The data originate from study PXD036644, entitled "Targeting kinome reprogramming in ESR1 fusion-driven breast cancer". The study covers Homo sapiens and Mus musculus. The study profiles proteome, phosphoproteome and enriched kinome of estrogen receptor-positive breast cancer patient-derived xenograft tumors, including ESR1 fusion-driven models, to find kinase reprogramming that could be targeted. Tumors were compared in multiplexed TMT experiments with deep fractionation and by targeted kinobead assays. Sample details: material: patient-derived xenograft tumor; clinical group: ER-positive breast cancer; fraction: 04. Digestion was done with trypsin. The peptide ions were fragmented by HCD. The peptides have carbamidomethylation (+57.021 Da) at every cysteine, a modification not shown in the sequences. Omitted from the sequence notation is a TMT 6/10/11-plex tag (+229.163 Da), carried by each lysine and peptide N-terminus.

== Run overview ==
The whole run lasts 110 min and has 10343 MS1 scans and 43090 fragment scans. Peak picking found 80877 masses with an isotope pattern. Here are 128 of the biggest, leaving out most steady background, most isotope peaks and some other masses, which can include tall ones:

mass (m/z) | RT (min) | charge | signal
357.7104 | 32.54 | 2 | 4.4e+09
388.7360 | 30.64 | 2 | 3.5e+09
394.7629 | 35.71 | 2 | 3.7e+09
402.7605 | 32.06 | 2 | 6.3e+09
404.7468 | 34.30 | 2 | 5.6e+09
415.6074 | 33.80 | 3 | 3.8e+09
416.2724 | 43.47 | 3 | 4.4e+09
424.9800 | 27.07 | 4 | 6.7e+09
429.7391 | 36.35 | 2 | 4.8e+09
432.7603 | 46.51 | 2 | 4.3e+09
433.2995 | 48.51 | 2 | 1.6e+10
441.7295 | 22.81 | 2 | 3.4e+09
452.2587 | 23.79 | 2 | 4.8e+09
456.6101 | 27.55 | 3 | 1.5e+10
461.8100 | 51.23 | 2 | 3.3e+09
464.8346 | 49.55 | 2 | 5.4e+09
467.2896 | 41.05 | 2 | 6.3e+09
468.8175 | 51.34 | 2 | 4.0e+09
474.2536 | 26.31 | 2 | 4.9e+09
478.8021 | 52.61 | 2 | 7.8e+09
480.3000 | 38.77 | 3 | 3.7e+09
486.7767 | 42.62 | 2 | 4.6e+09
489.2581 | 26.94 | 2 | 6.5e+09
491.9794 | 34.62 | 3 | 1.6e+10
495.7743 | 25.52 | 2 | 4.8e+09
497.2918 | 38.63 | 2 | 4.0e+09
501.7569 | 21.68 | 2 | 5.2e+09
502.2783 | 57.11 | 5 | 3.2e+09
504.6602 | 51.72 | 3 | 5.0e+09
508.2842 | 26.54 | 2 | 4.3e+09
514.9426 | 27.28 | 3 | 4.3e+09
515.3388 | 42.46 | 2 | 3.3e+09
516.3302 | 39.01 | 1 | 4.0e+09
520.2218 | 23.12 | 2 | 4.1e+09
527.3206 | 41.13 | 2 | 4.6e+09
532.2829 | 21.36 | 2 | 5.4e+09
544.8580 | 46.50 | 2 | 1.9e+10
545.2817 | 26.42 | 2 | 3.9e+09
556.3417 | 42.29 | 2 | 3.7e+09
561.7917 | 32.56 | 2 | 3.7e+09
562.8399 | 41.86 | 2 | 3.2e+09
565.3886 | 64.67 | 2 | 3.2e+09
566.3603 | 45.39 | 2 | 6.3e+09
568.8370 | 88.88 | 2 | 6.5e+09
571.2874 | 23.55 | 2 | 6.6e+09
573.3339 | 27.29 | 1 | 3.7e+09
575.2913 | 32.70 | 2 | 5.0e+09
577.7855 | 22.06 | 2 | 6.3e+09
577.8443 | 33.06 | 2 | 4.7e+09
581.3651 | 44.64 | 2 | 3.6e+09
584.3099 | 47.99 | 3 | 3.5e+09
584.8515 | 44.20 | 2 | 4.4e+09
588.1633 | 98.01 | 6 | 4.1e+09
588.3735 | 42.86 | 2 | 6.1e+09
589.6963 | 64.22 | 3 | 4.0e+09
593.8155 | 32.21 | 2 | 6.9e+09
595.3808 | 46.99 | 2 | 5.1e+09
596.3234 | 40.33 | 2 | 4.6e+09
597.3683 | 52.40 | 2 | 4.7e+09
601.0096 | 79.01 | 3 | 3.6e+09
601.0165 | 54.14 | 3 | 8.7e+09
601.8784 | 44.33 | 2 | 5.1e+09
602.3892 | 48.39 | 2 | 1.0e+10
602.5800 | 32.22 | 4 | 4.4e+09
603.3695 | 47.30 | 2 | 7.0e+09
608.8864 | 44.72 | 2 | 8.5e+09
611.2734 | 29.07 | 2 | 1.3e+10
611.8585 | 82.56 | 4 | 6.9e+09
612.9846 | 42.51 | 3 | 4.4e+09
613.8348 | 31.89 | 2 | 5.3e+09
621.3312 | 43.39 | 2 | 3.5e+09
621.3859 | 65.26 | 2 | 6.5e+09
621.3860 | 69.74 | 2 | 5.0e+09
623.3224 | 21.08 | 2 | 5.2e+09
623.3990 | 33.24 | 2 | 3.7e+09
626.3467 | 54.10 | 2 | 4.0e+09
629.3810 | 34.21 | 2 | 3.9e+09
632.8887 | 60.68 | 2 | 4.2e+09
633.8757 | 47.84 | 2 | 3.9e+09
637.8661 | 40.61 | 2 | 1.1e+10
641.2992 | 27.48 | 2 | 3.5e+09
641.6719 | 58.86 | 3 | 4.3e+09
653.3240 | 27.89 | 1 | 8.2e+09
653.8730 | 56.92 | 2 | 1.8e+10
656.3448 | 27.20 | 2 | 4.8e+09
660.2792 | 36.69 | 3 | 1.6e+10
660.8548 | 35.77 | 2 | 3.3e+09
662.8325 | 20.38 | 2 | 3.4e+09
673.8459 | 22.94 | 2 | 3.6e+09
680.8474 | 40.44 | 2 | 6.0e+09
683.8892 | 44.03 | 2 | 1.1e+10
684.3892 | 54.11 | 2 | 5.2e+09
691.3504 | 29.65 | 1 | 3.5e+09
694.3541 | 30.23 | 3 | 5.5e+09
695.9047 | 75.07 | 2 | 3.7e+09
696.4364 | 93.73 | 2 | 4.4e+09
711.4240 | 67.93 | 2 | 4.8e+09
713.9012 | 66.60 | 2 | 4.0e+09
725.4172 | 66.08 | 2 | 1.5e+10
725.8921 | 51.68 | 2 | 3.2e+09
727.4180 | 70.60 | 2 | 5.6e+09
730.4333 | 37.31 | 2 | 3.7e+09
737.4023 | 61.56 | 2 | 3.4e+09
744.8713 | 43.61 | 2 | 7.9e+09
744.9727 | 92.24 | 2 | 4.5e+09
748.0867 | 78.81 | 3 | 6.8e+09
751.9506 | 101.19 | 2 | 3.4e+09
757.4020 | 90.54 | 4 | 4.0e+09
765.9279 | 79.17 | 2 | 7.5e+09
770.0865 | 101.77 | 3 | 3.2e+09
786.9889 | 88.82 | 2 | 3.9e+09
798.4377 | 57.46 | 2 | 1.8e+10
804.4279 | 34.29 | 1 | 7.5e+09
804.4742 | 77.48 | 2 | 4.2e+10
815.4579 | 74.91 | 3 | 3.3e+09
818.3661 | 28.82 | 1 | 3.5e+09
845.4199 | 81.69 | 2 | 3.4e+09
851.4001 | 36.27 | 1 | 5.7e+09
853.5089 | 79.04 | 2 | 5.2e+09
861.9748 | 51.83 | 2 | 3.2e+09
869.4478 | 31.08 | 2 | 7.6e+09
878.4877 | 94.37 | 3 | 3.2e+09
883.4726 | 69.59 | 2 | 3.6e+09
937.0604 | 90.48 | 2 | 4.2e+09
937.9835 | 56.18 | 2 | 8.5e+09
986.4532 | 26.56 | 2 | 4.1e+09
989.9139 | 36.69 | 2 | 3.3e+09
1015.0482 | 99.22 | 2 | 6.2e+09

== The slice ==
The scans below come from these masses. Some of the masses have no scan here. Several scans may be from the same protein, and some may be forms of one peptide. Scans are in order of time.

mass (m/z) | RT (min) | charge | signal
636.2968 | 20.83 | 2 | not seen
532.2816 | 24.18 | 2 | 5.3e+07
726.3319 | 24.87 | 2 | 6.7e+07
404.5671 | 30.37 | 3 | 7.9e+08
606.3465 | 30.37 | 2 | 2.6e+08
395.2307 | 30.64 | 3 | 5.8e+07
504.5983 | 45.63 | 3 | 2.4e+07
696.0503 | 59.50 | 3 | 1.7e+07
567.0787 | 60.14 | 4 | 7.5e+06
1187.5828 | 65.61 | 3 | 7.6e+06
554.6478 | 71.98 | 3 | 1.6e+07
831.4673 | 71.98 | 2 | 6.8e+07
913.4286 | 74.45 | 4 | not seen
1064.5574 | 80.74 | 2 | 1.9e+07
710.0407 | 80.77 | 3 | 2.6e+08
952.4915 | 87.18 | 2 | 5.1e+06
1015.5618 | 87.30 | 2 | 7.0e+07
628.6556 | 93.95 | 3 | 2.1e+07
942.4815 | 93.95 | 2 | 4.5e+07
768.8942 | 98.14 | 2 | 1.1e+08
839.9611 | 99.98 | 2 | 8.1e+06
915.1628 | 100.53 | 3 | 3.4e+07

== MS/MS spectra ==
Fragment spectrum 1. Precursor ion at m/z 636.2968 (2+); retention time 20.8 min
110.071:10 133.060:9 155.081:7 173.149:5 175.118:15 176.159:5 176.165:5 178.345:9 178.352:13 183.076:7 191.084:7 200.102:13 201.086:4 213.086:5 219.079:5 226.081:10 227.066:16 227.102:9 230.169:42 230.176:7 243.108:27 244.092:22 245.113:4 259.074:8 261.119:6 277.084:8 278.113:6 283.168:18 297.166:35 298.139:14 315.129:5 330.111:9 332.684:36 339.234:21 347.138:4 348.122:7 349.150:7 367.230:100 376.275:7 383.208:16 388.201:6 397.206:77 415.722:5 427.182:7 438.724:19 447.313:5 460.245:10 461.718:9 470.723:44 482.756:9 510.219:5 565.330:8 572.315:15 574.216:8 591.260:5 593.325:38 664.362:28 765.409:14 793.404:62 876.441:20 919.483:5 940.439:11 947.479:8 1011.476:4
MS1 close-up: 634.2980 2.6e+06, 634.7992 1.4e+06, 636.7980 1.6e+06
Matched peaks:
mz,ion
110.071,imm. H
133.060,y1+
183.076,internal EA-H2O
191.084,internal M(ox)A-CO
200.102,internal AQ
201.086,internal EA
219.079,internal M(ox)A
227.102,internal PE
230.169,cleaved tag
243.108,y2-H2O+
244.092,y2-NH3+
259.074,internal EM(ox)-H2O
261.119,y2+
277.084,internal EM(ox)
298.139,internal PEA
315.129,y3-NH3+
330.111,internal AEM(ox)-H2O
332.684,b4++
339.234,a1+
347.138,internal M(ox)AQ
348.122,internal AEM(ox)
367.230,b1+
388.201,b5-H2O++
397.206,b5++
427.182,internal PEAE
461.718,b6-H2O++
470.723,b6++
565.330,a3+
574.216,internal PEAEM(ox)
593.325,b3+
664.362,b4+
765.409,a5+
793.404,b5+
876.441,b6-CH4SO+
940.439,b6+
947.479,b7-CH4SO+
1011.476,b7+
Peptide call: HPEAEM(ox)AQN (0.99)
Source protein: Junction plakoglobin (JUP, P14923, Homo sapiens)

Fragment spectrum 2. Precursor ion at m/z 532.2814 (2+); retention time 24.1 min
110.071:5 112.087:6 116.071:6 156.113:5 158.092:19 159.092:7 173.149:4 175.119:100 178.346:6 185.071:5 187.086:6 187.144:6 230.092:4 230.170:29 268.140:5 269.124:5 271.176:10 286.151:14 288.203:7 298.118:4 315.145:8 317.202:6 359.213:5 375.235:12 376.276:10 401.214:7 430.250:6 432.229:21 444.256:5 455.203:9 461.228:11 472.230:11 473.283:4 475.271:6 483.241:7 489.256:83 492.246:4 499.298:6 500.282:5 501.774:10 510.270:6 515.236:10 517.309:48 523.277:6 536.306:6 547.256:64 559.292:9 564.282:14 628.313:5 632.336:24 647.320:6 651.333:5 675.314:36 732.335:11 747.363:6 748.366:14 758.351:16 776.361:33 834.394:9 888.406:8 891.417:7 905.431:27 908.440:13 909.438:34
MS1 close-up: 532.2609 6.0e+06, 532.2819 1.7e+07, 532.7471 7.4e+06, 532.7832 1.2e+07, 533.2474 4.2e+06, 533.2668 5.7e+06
Matched peaks:
mz,ion
112.087,imm. R-NH3
158.092,y1-NH3+
175.119,y1+
230.170,cleaved tag
271.176,y2-NH3+
288.203,y2+
317.202,b1+
432.229,b2+
499.298,y4-H2O+
500.282,y4-NH3+
517.309,y4+
523.277,prec-H2O++
547.256,b3+
632.336,y5+
647.320,a4+
675.314,b4+
747.363,y6+
748.366,a5+
758.351,b5-H2O+
776.361,b5+
Peptide call: SDDQTIR (0.99)
Source protein: Coatomer subunit alpha (COPA, P53621, Homo sapiens) (or a close relative)

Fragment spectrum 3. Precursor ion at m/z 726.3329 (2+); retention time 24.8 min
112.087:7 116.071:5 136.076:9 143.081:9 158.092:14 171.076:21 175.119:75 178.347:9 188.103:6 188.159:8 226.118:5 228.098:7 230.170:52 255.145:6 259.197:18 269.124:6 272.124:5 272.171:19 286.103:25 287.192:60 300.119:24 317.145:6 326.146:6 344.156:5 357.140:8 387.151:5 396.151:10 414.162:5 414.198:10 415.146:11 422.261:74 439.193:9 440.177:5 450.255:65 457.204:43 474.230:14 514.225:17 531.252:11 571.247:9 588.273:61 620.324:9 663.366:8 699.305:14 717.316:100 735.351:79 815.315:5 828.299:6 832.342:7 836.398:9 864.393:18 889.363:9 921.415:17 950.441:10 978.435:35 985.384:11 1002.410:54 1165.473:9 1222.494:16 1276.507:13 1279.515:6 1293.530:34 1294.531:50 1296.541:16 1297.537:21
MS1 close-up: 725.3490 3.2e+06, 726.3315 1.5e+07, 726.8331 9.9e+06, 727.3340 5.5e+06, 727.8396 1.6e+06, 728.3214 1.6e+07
Matched peaks:
mz,ion
112.087,imm. R-NH3
136.076,imm. Y
143.081,internal P(ox)G-CO
158.092,y1-NH3+
171.076,internal P(ox)G
175.119,y1+
228.098,internal GGP(ox)
230.170,cleaved tag
259.197,a1+
286.103,internal P(ox)GD
287.192,b1+
300.119,internal P(ox)GE
344.156,y3-NH3+
357.140,internal EGGP(ox)
415.146,internal P(ox)GDE
422.261,a2+
450.255,b2+
457.204,y4-NH3+
474.230,y4+
514.225,y5-NH3+
531.252,y5+
571.247,y6-NH3+
588.273,y6+
620.324,b4+
699.305,y7-H2O+
717.316,y7+
735.351,b5+
815.315,y8-NH3+
832.342,y8+
836.398,a6+
864.393,b6+
889.363,y9+
921.415,b7+
950.441,a8+
978.435,b8+
985.384,y10-NH3+
1002.410,y10+
1165.473,y11+
Peptide call: GYP(ox)GDEGGP(ox)GER (0.75); alternatively another sequence or form (0.25)
Source protein: Collagen alpha-3(VI) chain (Col6a3, E9PWQ3, Mus musculus), if the peptide is right

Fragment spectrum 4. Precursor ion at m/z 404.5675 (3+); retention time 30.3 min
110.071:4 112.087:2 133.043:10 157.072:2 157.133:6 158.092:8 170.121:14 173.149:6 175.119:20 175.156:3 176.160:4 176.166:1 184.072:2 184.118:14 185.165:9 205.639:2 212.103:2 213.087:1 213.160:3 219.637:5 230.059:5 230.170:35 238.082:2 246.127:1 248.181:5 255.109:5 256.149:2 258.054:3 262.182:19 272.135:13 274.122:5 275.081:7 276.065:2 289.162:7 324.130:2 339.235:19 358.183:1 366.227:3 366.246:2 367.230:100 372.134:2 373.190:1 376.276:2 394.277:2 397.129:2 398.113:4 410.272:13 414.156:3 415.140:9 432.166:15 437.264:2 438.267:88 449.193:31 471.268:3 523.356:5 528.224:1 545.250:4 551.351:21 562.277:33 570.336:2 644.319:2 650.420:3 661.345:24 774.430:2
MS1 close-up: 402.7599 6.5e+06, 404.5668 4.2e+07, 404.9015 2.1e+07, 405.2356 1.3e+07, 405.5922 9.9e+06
Matched peaks:
mz,ion
110.071,imm. H
112.087,imm. R-NH3
133.043,imm. C(cam)
158.092,y1-NH3+
175.119,y1+
184.118,b1++
185.165,internal IV-CO
213.160,internal IV
219.637,b2++
230.170,cleaved tag
246.127,internal IC-CO
272.135,y2-NH3+
274.122,internal IC
275.081,internal CN
289.162,y2+
339.235,a1+
367.230,b1+
373.190,internal VIC
410.272,a2+
432.166,y3-NH3+
438.267,b2+
449.193,y3+
523.356,a3+
545.250,y4-NH3+
551.351,b3+
562.277,y4+
644.319,y5-NH3+
650.420,b4+
661.345,y5+
774.430,y6+
Peptide call: HAIVICNR (0.99)
Source protein: Coatomer subunit alpha (COPA, P53621, Homo sapiens)

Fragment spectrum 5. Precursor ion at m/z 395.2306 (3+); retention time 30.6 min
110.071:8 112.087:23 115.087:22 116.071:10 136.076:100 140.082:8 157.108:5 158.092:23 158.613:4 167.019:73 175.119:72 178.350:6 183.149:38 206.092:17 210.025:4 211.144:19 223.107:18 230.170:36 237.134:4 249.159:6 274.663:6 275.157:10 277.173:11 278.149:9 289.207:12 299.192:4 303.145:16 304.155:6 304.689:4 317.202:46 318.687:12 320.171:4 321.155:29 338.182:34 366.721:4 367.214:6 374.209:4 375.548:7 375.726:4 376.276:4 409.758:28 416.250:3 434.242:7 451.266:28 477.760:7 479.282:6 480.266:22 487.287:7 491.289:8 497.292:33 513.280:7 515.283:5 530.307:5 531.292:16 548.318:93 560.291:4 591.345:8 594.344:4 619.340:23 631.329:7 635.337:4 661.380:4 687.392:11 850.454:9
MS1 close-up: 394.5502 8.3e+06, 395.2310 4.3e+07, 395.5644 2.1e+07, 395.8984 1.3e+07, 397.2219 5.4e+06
Matched peaks:
mz,ion
112.087,imm. R-NH3
136.076,imm. Y
157.108,y1-H2O+
158.092,y1-NH3+
175.119,y1+
183.149,internal PI-CO
211.144,internal PI
230.170,cleaved tag
274.663,y4++
289.207,a1+
317.202,b1+
318.687,b3++
320.171,y2-H2O+
321.155,y2-NH3+
338.182,y2+
367.214,b4++
374.209,internal PIY
434.242,y6++
451.266,y3+
480.266,b2+
530.307,y4-H2O+
531.292,y4-NH3+
548.318,y4+
619.340,b3-NH3+
687.392,y5-NH3+
850.454,y6-NH3+
Peptide call: SYRPIYR (0.99)
Source protein: Coatomer subunit alpha (COPA, P53621, Homo sapiens)

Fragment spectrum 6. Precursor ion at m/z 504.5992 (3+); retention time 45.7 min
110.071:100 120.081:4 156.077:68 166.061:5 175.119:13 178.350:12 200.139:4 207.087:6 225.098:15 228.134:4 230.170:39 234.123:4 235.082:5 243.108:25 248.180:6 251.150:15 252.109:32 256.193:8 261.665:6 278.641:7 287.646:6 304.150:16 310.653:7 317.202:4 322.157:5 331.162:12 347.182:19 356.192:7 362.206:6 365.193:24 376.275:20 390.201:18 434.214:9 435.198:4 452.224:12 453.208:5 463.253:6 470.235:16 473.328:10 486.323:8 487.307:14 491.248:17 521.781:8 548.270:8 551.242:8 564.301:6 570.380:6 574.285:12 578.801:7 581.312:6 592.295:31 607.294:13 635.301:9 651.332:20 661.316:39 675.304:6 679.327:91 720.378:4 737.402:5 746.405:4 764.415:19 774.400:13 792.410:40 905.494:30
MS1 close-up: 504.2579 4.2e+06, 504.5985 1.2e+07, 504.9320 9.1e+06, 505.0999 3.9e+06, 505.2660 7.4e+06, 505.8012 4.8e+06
Matched peaks:
mz,ion
110.071,imm. H
156.077,y1+
200.139,internal NL-CO
225.098,y2-H2O+
228.134,internal NL
230.170,cleaved tag
243.108,y2+
251.150,internal LH
252.109,internal HN
304.150,y5++
356.192,y3+
362.206,a1+
365.193,internal LHN
390.201,b1+
452.224,y4-H2O+
453.208,y4-NH3+
463.253,a2+
470.235,y4+
491.248,b2+
521.781,b7++
564.301,a3+
574.285,b3-H2O+
578.801,b8++
592.295,b3+
607.294,y5+
651.332,a4+
661.316,b4-H2O+
679.327,b4+
720.378,y6+
764.415,a5+
774.400,b5-H2O+
792.410,b5+
905.494,b6+
Peptide call: CTTSILHNLSH (0.99)
Source protein: Junction plakoglobin (JUP, P14923, Homo sapiens)

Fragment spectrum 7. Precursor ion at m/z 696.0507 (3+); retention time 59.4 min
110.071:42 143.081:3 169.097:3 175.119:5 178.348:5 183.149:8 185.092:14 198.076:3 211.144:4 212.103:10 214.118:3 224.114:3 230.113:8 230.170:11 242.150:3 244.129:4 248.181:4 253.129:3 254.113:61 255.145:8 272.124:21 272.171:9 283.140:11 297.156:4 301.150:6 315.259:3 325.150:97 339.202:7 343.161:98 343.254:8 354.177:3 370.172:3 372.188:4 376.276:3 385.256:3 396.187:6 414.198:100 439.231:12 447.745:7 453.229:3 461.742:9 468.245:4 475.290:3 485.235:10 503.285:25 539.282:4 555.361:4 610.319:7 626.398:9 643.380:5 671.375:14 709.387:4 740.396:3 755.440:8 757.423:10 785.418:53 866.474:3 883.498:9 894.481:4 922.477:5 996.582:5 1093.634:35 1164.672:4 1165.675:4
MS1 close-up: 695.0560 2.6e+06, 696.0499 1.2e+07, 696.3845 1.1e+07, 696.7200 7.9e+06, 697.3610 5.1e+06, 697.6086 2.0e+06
Matched peaks:
mz,ion
110.071,imm. H
175.119,y1+
230.170,cleaved tag
242.150,internal AAV
254.113,internal EAA-H2O
255.145,y2-NH3+
272.124,internal EAA
272.171,y2+
283.140,internal PAN
315.259,a1+
339.202,internal PLQ
343.254,b1+
385.256,y3+
453.229,b6-NH3++
461.742,b6++
468.245,internal PLQE
475.290,a2+
503.285,b2+
539.282,internal PLQEA
555.361,y5+
610.319,internal PLQEAA
626.398,y6+
643.380,a4+
671.375,b4+
755.440,y7+
757.423,a5+
785.418,b5+
866.474,y8-NH3+
883.498,y8+
894.481,a6+
922.477,b6+
996.582,y9+
1093.634,y10+
1164.672,y11+
1165.675,y11+ isotope
Peptide call: LCPANHAPLQEAAVIPR (0.99)
Source protein: Junction plakoglobin (JUP, P14923, Homo sapiens)

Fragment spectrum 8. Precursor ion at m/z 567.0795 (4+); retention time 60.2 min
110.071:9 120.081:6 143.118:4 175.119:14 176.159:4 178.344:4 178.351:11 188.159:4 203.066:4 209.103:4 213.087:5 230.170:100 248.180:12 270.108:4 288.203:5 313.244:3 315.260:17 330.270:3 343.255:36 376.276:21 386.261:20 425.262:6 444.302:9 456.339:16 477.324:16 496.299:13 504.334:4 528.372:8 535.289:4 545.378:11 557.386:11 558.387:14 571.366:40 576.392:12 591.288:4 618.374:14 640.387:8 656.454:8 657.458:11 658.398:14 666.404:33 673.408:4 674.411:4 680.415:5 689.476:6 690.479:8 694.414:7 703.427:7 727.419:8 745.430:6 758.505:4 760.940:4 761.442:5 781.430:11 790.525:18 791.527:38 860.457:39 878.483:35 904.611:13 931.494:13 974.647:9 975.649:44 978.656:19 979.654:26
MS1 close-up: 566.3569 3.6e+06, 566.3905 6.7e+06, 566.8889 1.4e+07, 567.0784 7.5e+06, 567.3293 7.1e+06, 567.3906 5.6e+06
Matched peaks:
mz,ion
110.071,imm. H
175.119,y1+
203.066,internal DS
209.103,internal AH
213.087,internal PD
230.170,cleaved tag
270.108,internal PDG
288.203,y2+
315.260,a1+
343.255,b1+
425.262,y3+
456.339,b2+
496.299,y4+
528.372,internal AVK
571.366,b3+
591.288,internal PDGIAH
618.374,y9++
640.387,b4-H2O+
658.398,b4+
666.404,y6+
694.414,b9++
703.427,y11++
727.419,b5-H2O+
745.430,b5+
760.940,y12++
761.442,y12++ isotope
781.430,y7+
860.457,b6+
878.483,y8+
931.494,b7+
Peptide call: LIDSSDAVKPDGIAHIR (0.99)
Source protein: Collagen alpha-3(VI) chain (Col6a3, E9PWQ3, Mus musculus)

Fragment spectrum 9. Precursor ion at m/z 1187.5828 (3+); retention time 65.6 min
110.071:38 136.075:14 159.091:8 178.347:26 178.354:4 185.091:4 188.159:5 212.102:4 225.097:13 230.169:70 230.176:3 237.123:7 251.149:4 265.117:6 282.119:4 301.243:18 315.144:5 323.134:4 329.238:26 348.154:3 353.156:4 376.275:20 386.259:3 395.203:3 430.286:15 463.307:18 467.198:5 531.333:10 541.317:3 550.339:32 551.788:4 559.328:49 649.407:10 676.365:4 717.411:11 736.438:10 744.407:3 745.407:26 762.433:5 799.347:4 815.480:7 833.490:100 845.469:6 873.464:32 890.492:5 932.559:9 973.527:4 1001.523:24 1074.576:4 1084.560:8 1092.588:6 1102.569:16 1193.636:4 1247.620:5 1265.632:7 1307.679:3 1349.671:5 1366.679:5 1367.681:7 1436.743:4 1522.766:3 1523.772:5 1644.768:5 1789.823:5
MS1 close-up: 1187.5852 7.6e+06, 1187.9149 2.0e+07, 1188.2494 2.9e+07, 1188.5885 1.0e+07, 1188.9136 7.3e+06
Matched peaks:
mz,ion
110.071,imm. H
136.075,imm. Y
159.091,imm. W
185.091,internal PS
225.097,internal HS
230.169,cleaved tag
237.123,internal TY-CO
251.149,internal IH
265.117,internal TY
282.119,internal HSG
301.243,a1+
315.144,internal WQ
329.238,b1+
353.156,internal HSGA
376.275,y1+
395.203,internal SGIH
430.286,b2+
463.307,y2+
531.333,a3+
541.317,b3-H2O+
550.339,y3+
559.328,b3+
649.407,y4+
717.411,a4+
736.438,y5+
745.407,b4+
815.480,y6-H2O+
833.490,y6+
845.469,a5+
873.464,b5+
932.559,y7+
973.527,a6+
1001.523,b6+
1074.576,y8-H2O+
1084.560,b7-H2O+
1092.588,y8+
1102.569,b7+
1193.636,y9+
1247.620,b8-H2O+
1265.632,b8+
1307.679,y10+
1366.679,b9+
1367.681,b9+ isotope
1522.766,y13+
1523.772,y13+ isotope
1644.768,b11+
Peptide call: VTEWQQTYTYDSGIHSGANTCVPSVSSK (0.99)
Source protein: Junction plakoglobin (JUP, P14923, Homo sapiens)

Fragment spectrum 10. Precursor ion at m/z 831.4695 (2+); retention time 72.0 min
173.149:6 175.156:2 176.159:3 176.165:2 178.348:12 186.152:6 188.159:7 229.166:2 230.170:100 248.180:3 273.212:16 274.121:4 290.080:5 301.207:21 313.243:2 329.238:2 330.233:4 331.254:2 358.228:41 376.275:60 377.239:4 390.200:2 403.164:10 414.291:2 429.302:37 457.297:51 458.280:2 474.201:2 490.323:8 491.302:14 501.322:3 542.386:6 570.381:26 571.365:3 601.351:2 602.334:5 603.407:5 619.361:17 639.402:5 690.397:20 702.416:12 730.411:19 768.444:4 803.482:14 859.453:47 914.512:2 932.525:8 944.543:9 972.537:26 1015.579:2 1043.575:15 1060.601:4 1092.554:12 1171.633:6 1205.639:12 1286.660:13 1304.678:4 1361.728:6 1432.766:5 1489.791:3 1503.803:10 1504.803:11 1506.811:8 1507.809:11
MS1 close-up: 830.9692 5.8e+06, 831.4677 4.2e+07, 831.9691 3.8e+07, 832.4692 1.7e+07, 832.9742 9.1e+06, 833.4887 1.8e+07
Matched peaks:
mz,ion
230.170,cleaved tag
273.212,a1+
274.121,internal LC
290.080,internal CE
301.207,b1+
330.233,a2+
358.228,b2+
376.275,y1+
403.164,internal LCE
429.302,a3+
457.297,b3+
474.201,internal CELA
491.302,y2+
542.386,a4+
570.381,b4+
601.351,y3-H2O+
602.334,y3-NH3+
619.361,y3+
690.397,y4+
702.416,a5+
730.411,b5+
803.482,y5+
859.453,b6+
914.512,y6-H2O+
932.525,y6+
944.543,a7+
972.537,b7+
1015.579,a8+
1043.575,b8+
1092.554,y7+
1171.633,b9+
1205.639,y8+
1286.660,b10+
1361.728,y10+
Peptide call: AGVLCELAQDK (0.99)
Source protein: Junction plakoglobin (JUP, P14923, Homo sapiens) (or a close relative)

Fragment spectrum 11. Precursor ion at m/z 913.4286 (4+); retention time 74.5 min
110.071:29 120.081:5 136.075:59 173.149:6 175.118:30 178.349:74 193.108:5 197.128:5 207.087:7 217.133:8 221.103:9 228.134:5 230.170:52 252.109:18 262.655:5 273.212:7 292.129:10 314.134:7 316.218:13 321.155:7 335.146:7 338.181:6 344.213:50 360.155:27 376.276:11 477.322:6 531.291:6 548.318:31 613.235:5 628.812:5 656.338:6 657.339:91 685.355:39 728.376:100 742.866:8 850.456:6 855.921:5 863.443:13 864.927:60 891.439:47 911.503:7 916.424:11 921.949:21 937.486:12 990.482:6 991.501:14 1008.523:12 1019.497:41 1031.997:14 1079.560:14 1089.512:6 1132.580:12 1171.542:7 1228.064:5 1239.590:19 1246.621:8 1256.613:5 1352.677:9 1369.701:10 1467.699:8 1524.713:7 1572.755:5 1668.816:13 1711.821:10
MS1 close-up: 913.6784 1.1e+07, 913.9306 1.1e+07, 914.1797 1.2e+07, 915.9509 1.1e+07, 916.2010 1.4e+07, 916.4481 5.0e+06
Relative to scan 5, this peptide measures about 2467.02 Da heavier. Recurring here: that scan's y1+, y2+ and y4+.
Matched peaks:
mz,ion
110.071,imm. H
120.081,imm. F
136.075,imm. Y
175.118,y1+
228.134,internal LN
230.170,cleaved tag
252.109,internal HN
292.129,internal YQ
314.134,internal PTD
316.218,a1+
321.155,y2-NH3+
338.181,y2+
344.213,b1+
360.155,internal PFD
531.291,y4-NH3+
548.318,y4+
628.812,y10++
657.339,b4+
685.355,y11++
728.376,b5+
742.866,y12++
850.456,y6-NH3+
855.921,y14-H2O++
863.443,a6+
864.927,y14++
891.439,b6+
921.949,y15++
937.486,y7-NH3+
990.482,y16++
991.501,a7+
1008.523,y8-NH3+
1019.497,b7+
1079.560,y9-NH3+
1132.580,b8+
1239.590,y10-NH3+
1246.621,b9+
1256.613,y10+
1352.677,y11-NH3+
1369.701,y11+
1467.699,y12-NH3+
1524.713,b11+
1711.821,y14-NH3+
Peptide call: NPTDAYQLNYDM(ox)HNPFDICAASYRPIYR (0.99)
Source protein: Coatomer subunit alpha (COPA, P53621, Homo sapiens)

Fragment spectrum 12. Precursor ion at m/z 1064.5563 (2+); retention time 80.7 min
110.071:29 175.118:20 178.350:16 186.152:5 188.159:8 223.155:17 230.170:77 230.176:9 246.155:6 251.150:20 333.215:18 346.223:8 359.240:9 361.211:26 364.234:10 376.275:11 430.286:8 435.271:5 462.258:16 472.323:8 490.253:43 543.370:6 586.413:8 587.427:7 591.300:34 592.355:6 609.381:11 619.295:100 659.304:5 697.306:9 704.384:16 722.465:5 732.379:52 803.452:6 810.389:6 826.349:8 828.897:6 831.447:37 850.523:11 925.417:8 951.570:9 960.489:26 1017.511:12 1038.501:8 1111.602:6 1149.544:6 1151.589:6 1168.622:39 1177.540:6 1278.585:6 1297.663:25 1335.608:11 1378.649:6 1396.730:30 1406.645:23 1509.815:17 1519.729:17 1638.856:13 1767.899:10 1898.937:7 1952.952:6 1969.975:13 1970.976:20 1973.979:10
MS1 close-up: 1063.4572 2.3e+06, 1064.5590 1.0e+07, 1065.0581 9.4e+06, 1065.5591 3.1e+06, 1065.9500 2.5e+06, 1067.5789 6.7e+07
Matched peaks:
mz,ion
110.071,imm. H
175.118,y1+
223.155,internal LH-CO
230.170,cleaved tag
246.155,y2+
251.150,internal LH
333.215,a1+
359.240,y3+
361.211,b1+
364.234,internal LHI
435.271,internal ALHI
462.258,a2+
472.323,y4+
490.253,b2+
591.300,a3+
592.355,y5-NH3+
609.381,y5+
619.295,b3+
704.384,a4+
722.465,y6+
732.379,b4+
803.452,a5+
828.897,b13++
831.447,b5+
850.523,y8+
951.570,y9+
960.489,b6+
1017.511,b7+
1111.602,y10+
1149.544,a8+
1151.589,y11-NH3+
1168.622,y11+
1177.540,b8+
1278.585,b9+
1297.663,y12+
1335.608,b10+
1378.649,a11+
1396.730,y13+
1406.645,b11+
1509.815,y14+
1519.729,b12+
1638.856,y15+
1767.899,y16+
Peptide call: MEEIVEGCTGALHILAR (0.99)
Source protein: Junction plakoglobin (JUP, P14923, Homo sapiens) (or a close relative)

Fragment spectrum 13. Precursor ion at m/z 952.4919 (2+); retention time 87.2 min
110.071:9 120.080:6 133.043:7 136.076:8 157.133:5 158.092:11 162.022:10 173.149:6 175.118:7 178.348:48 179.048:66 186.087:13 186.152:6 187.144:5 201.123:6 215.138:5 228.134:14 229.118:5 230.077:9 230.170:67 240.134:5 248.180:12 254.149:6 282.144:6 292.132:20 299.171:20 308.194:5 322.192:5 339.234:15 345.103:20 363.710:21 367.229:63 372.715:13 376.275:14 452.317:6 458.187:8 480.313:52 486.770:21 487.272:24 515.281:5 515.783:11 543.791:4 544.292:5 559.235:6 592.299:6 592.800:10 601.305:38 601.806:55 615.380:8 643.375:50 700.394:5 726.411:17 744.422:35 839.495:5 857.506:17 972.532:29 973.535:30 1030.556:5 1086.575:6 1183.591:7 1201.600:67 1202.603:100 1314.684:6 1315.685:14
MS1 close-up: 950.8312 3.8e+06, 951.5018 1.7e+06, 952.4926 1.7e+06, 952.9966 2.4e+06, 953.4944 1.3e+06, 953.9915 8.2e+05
Matched peaks: none
Peptide call: unidentified

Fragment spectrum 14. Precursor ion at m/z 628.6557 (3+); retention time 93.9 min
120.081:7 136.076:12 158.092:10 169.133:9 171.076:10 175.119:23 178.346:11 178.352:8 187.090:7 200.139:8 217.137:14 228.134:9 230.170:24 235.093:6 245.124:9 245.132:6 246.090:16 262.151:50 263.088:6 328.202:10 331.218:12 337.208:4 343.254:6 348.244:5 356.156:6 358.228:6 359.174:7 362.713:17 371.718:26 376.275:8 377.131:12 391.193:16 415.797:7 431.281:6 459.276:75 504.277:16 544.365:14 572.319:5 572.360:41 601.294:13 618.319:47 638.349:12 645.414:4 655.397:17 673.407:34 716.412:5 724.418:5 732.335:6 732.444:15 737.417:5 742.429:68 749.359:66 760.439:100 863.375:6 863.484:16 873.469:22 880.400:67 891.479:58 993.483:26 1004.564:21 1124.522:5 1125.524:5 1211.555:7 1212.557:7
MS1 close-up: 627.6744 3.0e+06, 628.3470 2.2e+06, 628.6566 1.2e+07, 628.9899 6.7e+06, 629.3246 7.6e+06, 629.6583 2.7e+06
Matched peaks:
mz,ion
158.092,y1-NH3+
175.119,y1+
200.139,internal NL-CO
217.137,internal ML-CO
228.134,internal NL
230.170,cleaved tag
235.093,internal MM-CO
245.124,y2-NH3+
245.132,internal ML
246.090,internal MN
262.151,y2+
263.088,internal MM
331.218,b1+
359.174,internal MNL
377.131,internal MMN
391.193,y3+
431.281,a2+
459.276,b2+
504.277,y4+
544.365,a3+
572.360,b3+
601.294,y5-NH3+
618.319,y5+
645.414,a4+
655.397,b4-H2O+
673.407,b4+
732.335,y6-NH3+
732.444,a5+
742.429,b5-H2O+
749.359,y6+
760.439,b5+
863.375,y7-NH3+
863.484,a6+
873.469,b6-H2O+
880.400,y7+
891.479,b6+
993.483,y8+
1004.564,b7+
1124.522,y9+
1125.524,y9+ isotope
1211.555,y10+
1212.557,y10+ isotope
Peptide call: TQLTSMLMMNLESR (0.99)
Source protein: Mitochondrial-processing peptidase subunit alpha (PMPCA, Q10713, Homo sapiens)

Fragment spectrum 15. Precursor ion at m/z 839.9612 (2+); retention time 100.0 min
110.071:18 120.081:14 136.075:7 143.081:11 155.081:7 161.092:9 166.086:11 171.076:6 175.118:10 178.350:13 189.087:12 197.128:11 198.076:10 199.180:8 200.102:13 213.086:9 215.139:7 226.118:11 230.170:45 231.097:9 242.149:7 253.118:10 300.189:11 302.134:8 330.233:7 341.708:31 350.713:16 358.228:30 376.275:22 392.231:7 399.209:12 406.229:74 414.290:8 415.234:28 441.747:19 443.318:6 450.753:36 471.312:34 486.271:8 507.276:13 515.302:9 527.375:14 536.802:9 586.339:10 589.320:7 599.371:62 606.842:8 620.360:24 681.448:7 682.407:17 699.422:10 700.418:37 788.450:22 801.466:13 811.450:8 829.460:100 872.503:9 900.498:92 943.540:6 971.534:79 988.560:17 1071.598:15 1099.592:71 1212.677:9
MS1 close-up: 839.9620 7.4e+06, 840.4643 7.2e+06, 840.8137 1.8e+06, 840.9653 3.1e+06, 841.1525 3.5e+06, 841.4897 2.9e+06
Matched peaks:
mz,ion
120.081,imm. F
143.081,internal AA
161.092,internal TS-CO
166.086,y1+
171.076,internal TS-H2O
189.087,internal TS
197.128,internal LT-H2O
200.102,internal AQ
213.086,internal TE-H2O
215.139,internal LT
230.170,cleaved tag
231.097,internal TE
242.149,internal IQ
253.118,y2+
302.134,internal TEA
330.233,a1+
358.228,b1+
443.318,a2+
471.312,b2+
599.371,b3+
682.407,b4-H2O+
700.418,b4+
801.466,a5+
811.450,b5-H2O+
829.460,b5+
872.503,a6+
900.498,b6+
943.540,a7+
971.534,b7+
1071.598,a8+
1099.592,b8+
1212.677,b9+
Peptide call: QIQTEAAQLLTSF (0.99)
Source protein: Regulator of microtubule dynamics protein 1 (RMDN1, Q96DB5, Homo sapiens)

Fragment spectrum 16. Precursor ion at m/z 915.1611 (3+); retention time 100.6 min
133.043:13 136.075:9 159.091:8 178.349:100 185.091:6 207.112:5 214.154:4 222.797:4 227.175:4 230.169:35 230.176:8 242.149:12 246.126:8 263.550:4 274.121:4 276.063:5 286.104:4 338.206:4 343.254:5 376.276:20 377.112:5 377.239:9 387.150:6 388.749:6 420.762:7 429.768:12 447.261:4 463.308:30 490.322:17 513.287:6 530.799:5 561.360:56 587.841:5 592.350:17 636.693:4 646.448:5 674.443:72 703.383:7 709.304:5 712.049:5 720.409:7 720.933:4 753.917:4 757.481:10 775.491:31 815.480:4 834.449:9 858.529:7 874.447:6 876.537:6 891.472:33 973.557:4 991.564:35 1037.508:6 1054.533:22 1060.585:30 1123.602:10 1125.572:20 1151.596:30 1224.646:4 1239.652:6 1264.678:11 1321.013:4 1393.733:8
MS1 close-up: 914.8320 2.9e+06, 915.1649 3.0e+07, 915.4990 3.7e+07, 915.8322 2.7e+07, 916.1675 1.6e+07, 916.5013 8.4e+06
Matched peaks:
mz,ion
133.043,imm. C(cam)
136.075,imm. Y
214.154,internal LQ-CO
227.175,internal LL
230.169,cleaved tag
242.149,internal LQ
246.126,internal CL-CO
274.121,internal CL
276.063,internal DC
376.276,y1+
377.112,internal TDC
377.239,b1+
463.308,y2+
490.322,b2+
561.360,b3+
592.350,y3+
646.448,a4+
674.443,b4+
703.383,y4-NH3+
720.409,y4+
757.481,b5-H2O+
775.491,b5+
834.449,y5+
858.529,b6-H2O+
874.447,y6-NH3+
876.537,b6+
891.472,y6+
973.557,b7-H2O+
991.564,b7+
1037.508,y7-NH3+
1054.533,y7+
1123.602,a8+
1125.572,y8+
1151.596,b8+
1264.678,b9+
Peptide call: FLAITTDCLQLLAYGNQESK (0.50); alternatively FLAITTDCLQILAYGNQESK (0.50)
Leucine and isoleucine cannot be told apart here.
Source protein: Junction plakoglobin (JUP, P14923, Homo sapiens) (or a close relative)

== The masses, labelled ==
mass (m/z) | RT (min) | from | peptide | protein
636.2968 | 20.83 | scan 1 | HPEAEM(ox)AQN | JUP
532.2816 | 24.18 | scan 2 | SDDQTIR | COPA (or a close relative)
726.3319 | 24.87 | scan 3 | GYP(ox)GDEGGP(ox)GER (uncertain) | Col6a3, if the peptide is right
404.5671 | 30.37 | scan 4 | HAIVICNR | COPA
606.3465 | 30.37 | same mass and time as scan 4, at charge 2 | HAIVICNR | COPA
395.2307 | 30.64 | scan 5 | SYRPIYR | COPA
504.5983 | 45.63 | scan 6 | CTTSILHNLSH | JUP
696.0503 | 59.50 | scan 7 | LCPANHAPLQEAAVIPR | JUP
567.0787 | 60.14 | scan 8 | LIDSSDAVKPDGIAHIR | Col6a3
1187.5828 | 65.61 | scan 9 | VTEWQQTYTYDSGIHSGANTCVPSVSSK | JUP
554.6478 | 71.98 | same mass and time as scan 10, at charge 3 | AGVLCELAQDK | JUP (or a close relative)
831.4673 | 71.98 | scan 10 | AGVLCELAQDK | JUP (or a close relative)
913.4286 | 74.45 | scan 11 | NPTDAYQLNYDM(ox)HNPFDICAASYRPIYR | COPA
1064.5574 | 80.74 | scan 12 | MEEIVEGCTGALHILAR | JUP (or a close relative)
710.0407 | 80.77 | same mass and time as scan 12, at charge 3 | MEEIVEGCTGALHILAR | JUP (or a close relative)
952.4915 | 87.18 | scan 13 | unlabelled | -
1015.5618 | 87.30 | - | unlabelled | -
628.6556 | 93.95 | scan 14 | TQLTSMLMMNLESR | PMPCA
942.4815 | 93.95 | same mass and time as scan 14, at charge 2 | TQLTSMLMMNLESR | PMPCA
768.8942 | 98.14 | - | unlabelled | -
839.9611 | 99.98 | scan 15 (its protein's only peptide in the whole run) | QIQTEAAQLLTSF | RMDN1 (rests on one peptide)
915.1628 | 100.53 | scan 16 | FLAITTDCLQLLAYGNQESK (I or L uncertain) | JUP (or a close relative)

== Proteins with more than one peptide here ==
- Scans 1, 6, 7, 9, 10, 12 and 16: 7 peptides of Junction plakoglobin (JUP, P14923, Homo sapiens). These scans cover residues 13-40, 204-214, 284-303, 466-474, 510-526, 556-572 and 605-615 of its 745 residues. 3 of the peptides could also come from a close relative.
- Scans 2, 4, 5 and 11: 4 peptides of Coatomer subunit alpha (COPA, P53621, Homo sapiens). These scans cover residues 112-118, 509-516 and 1151-1178 of its 1224 residues. 1 of the peptides could also come from a close relative.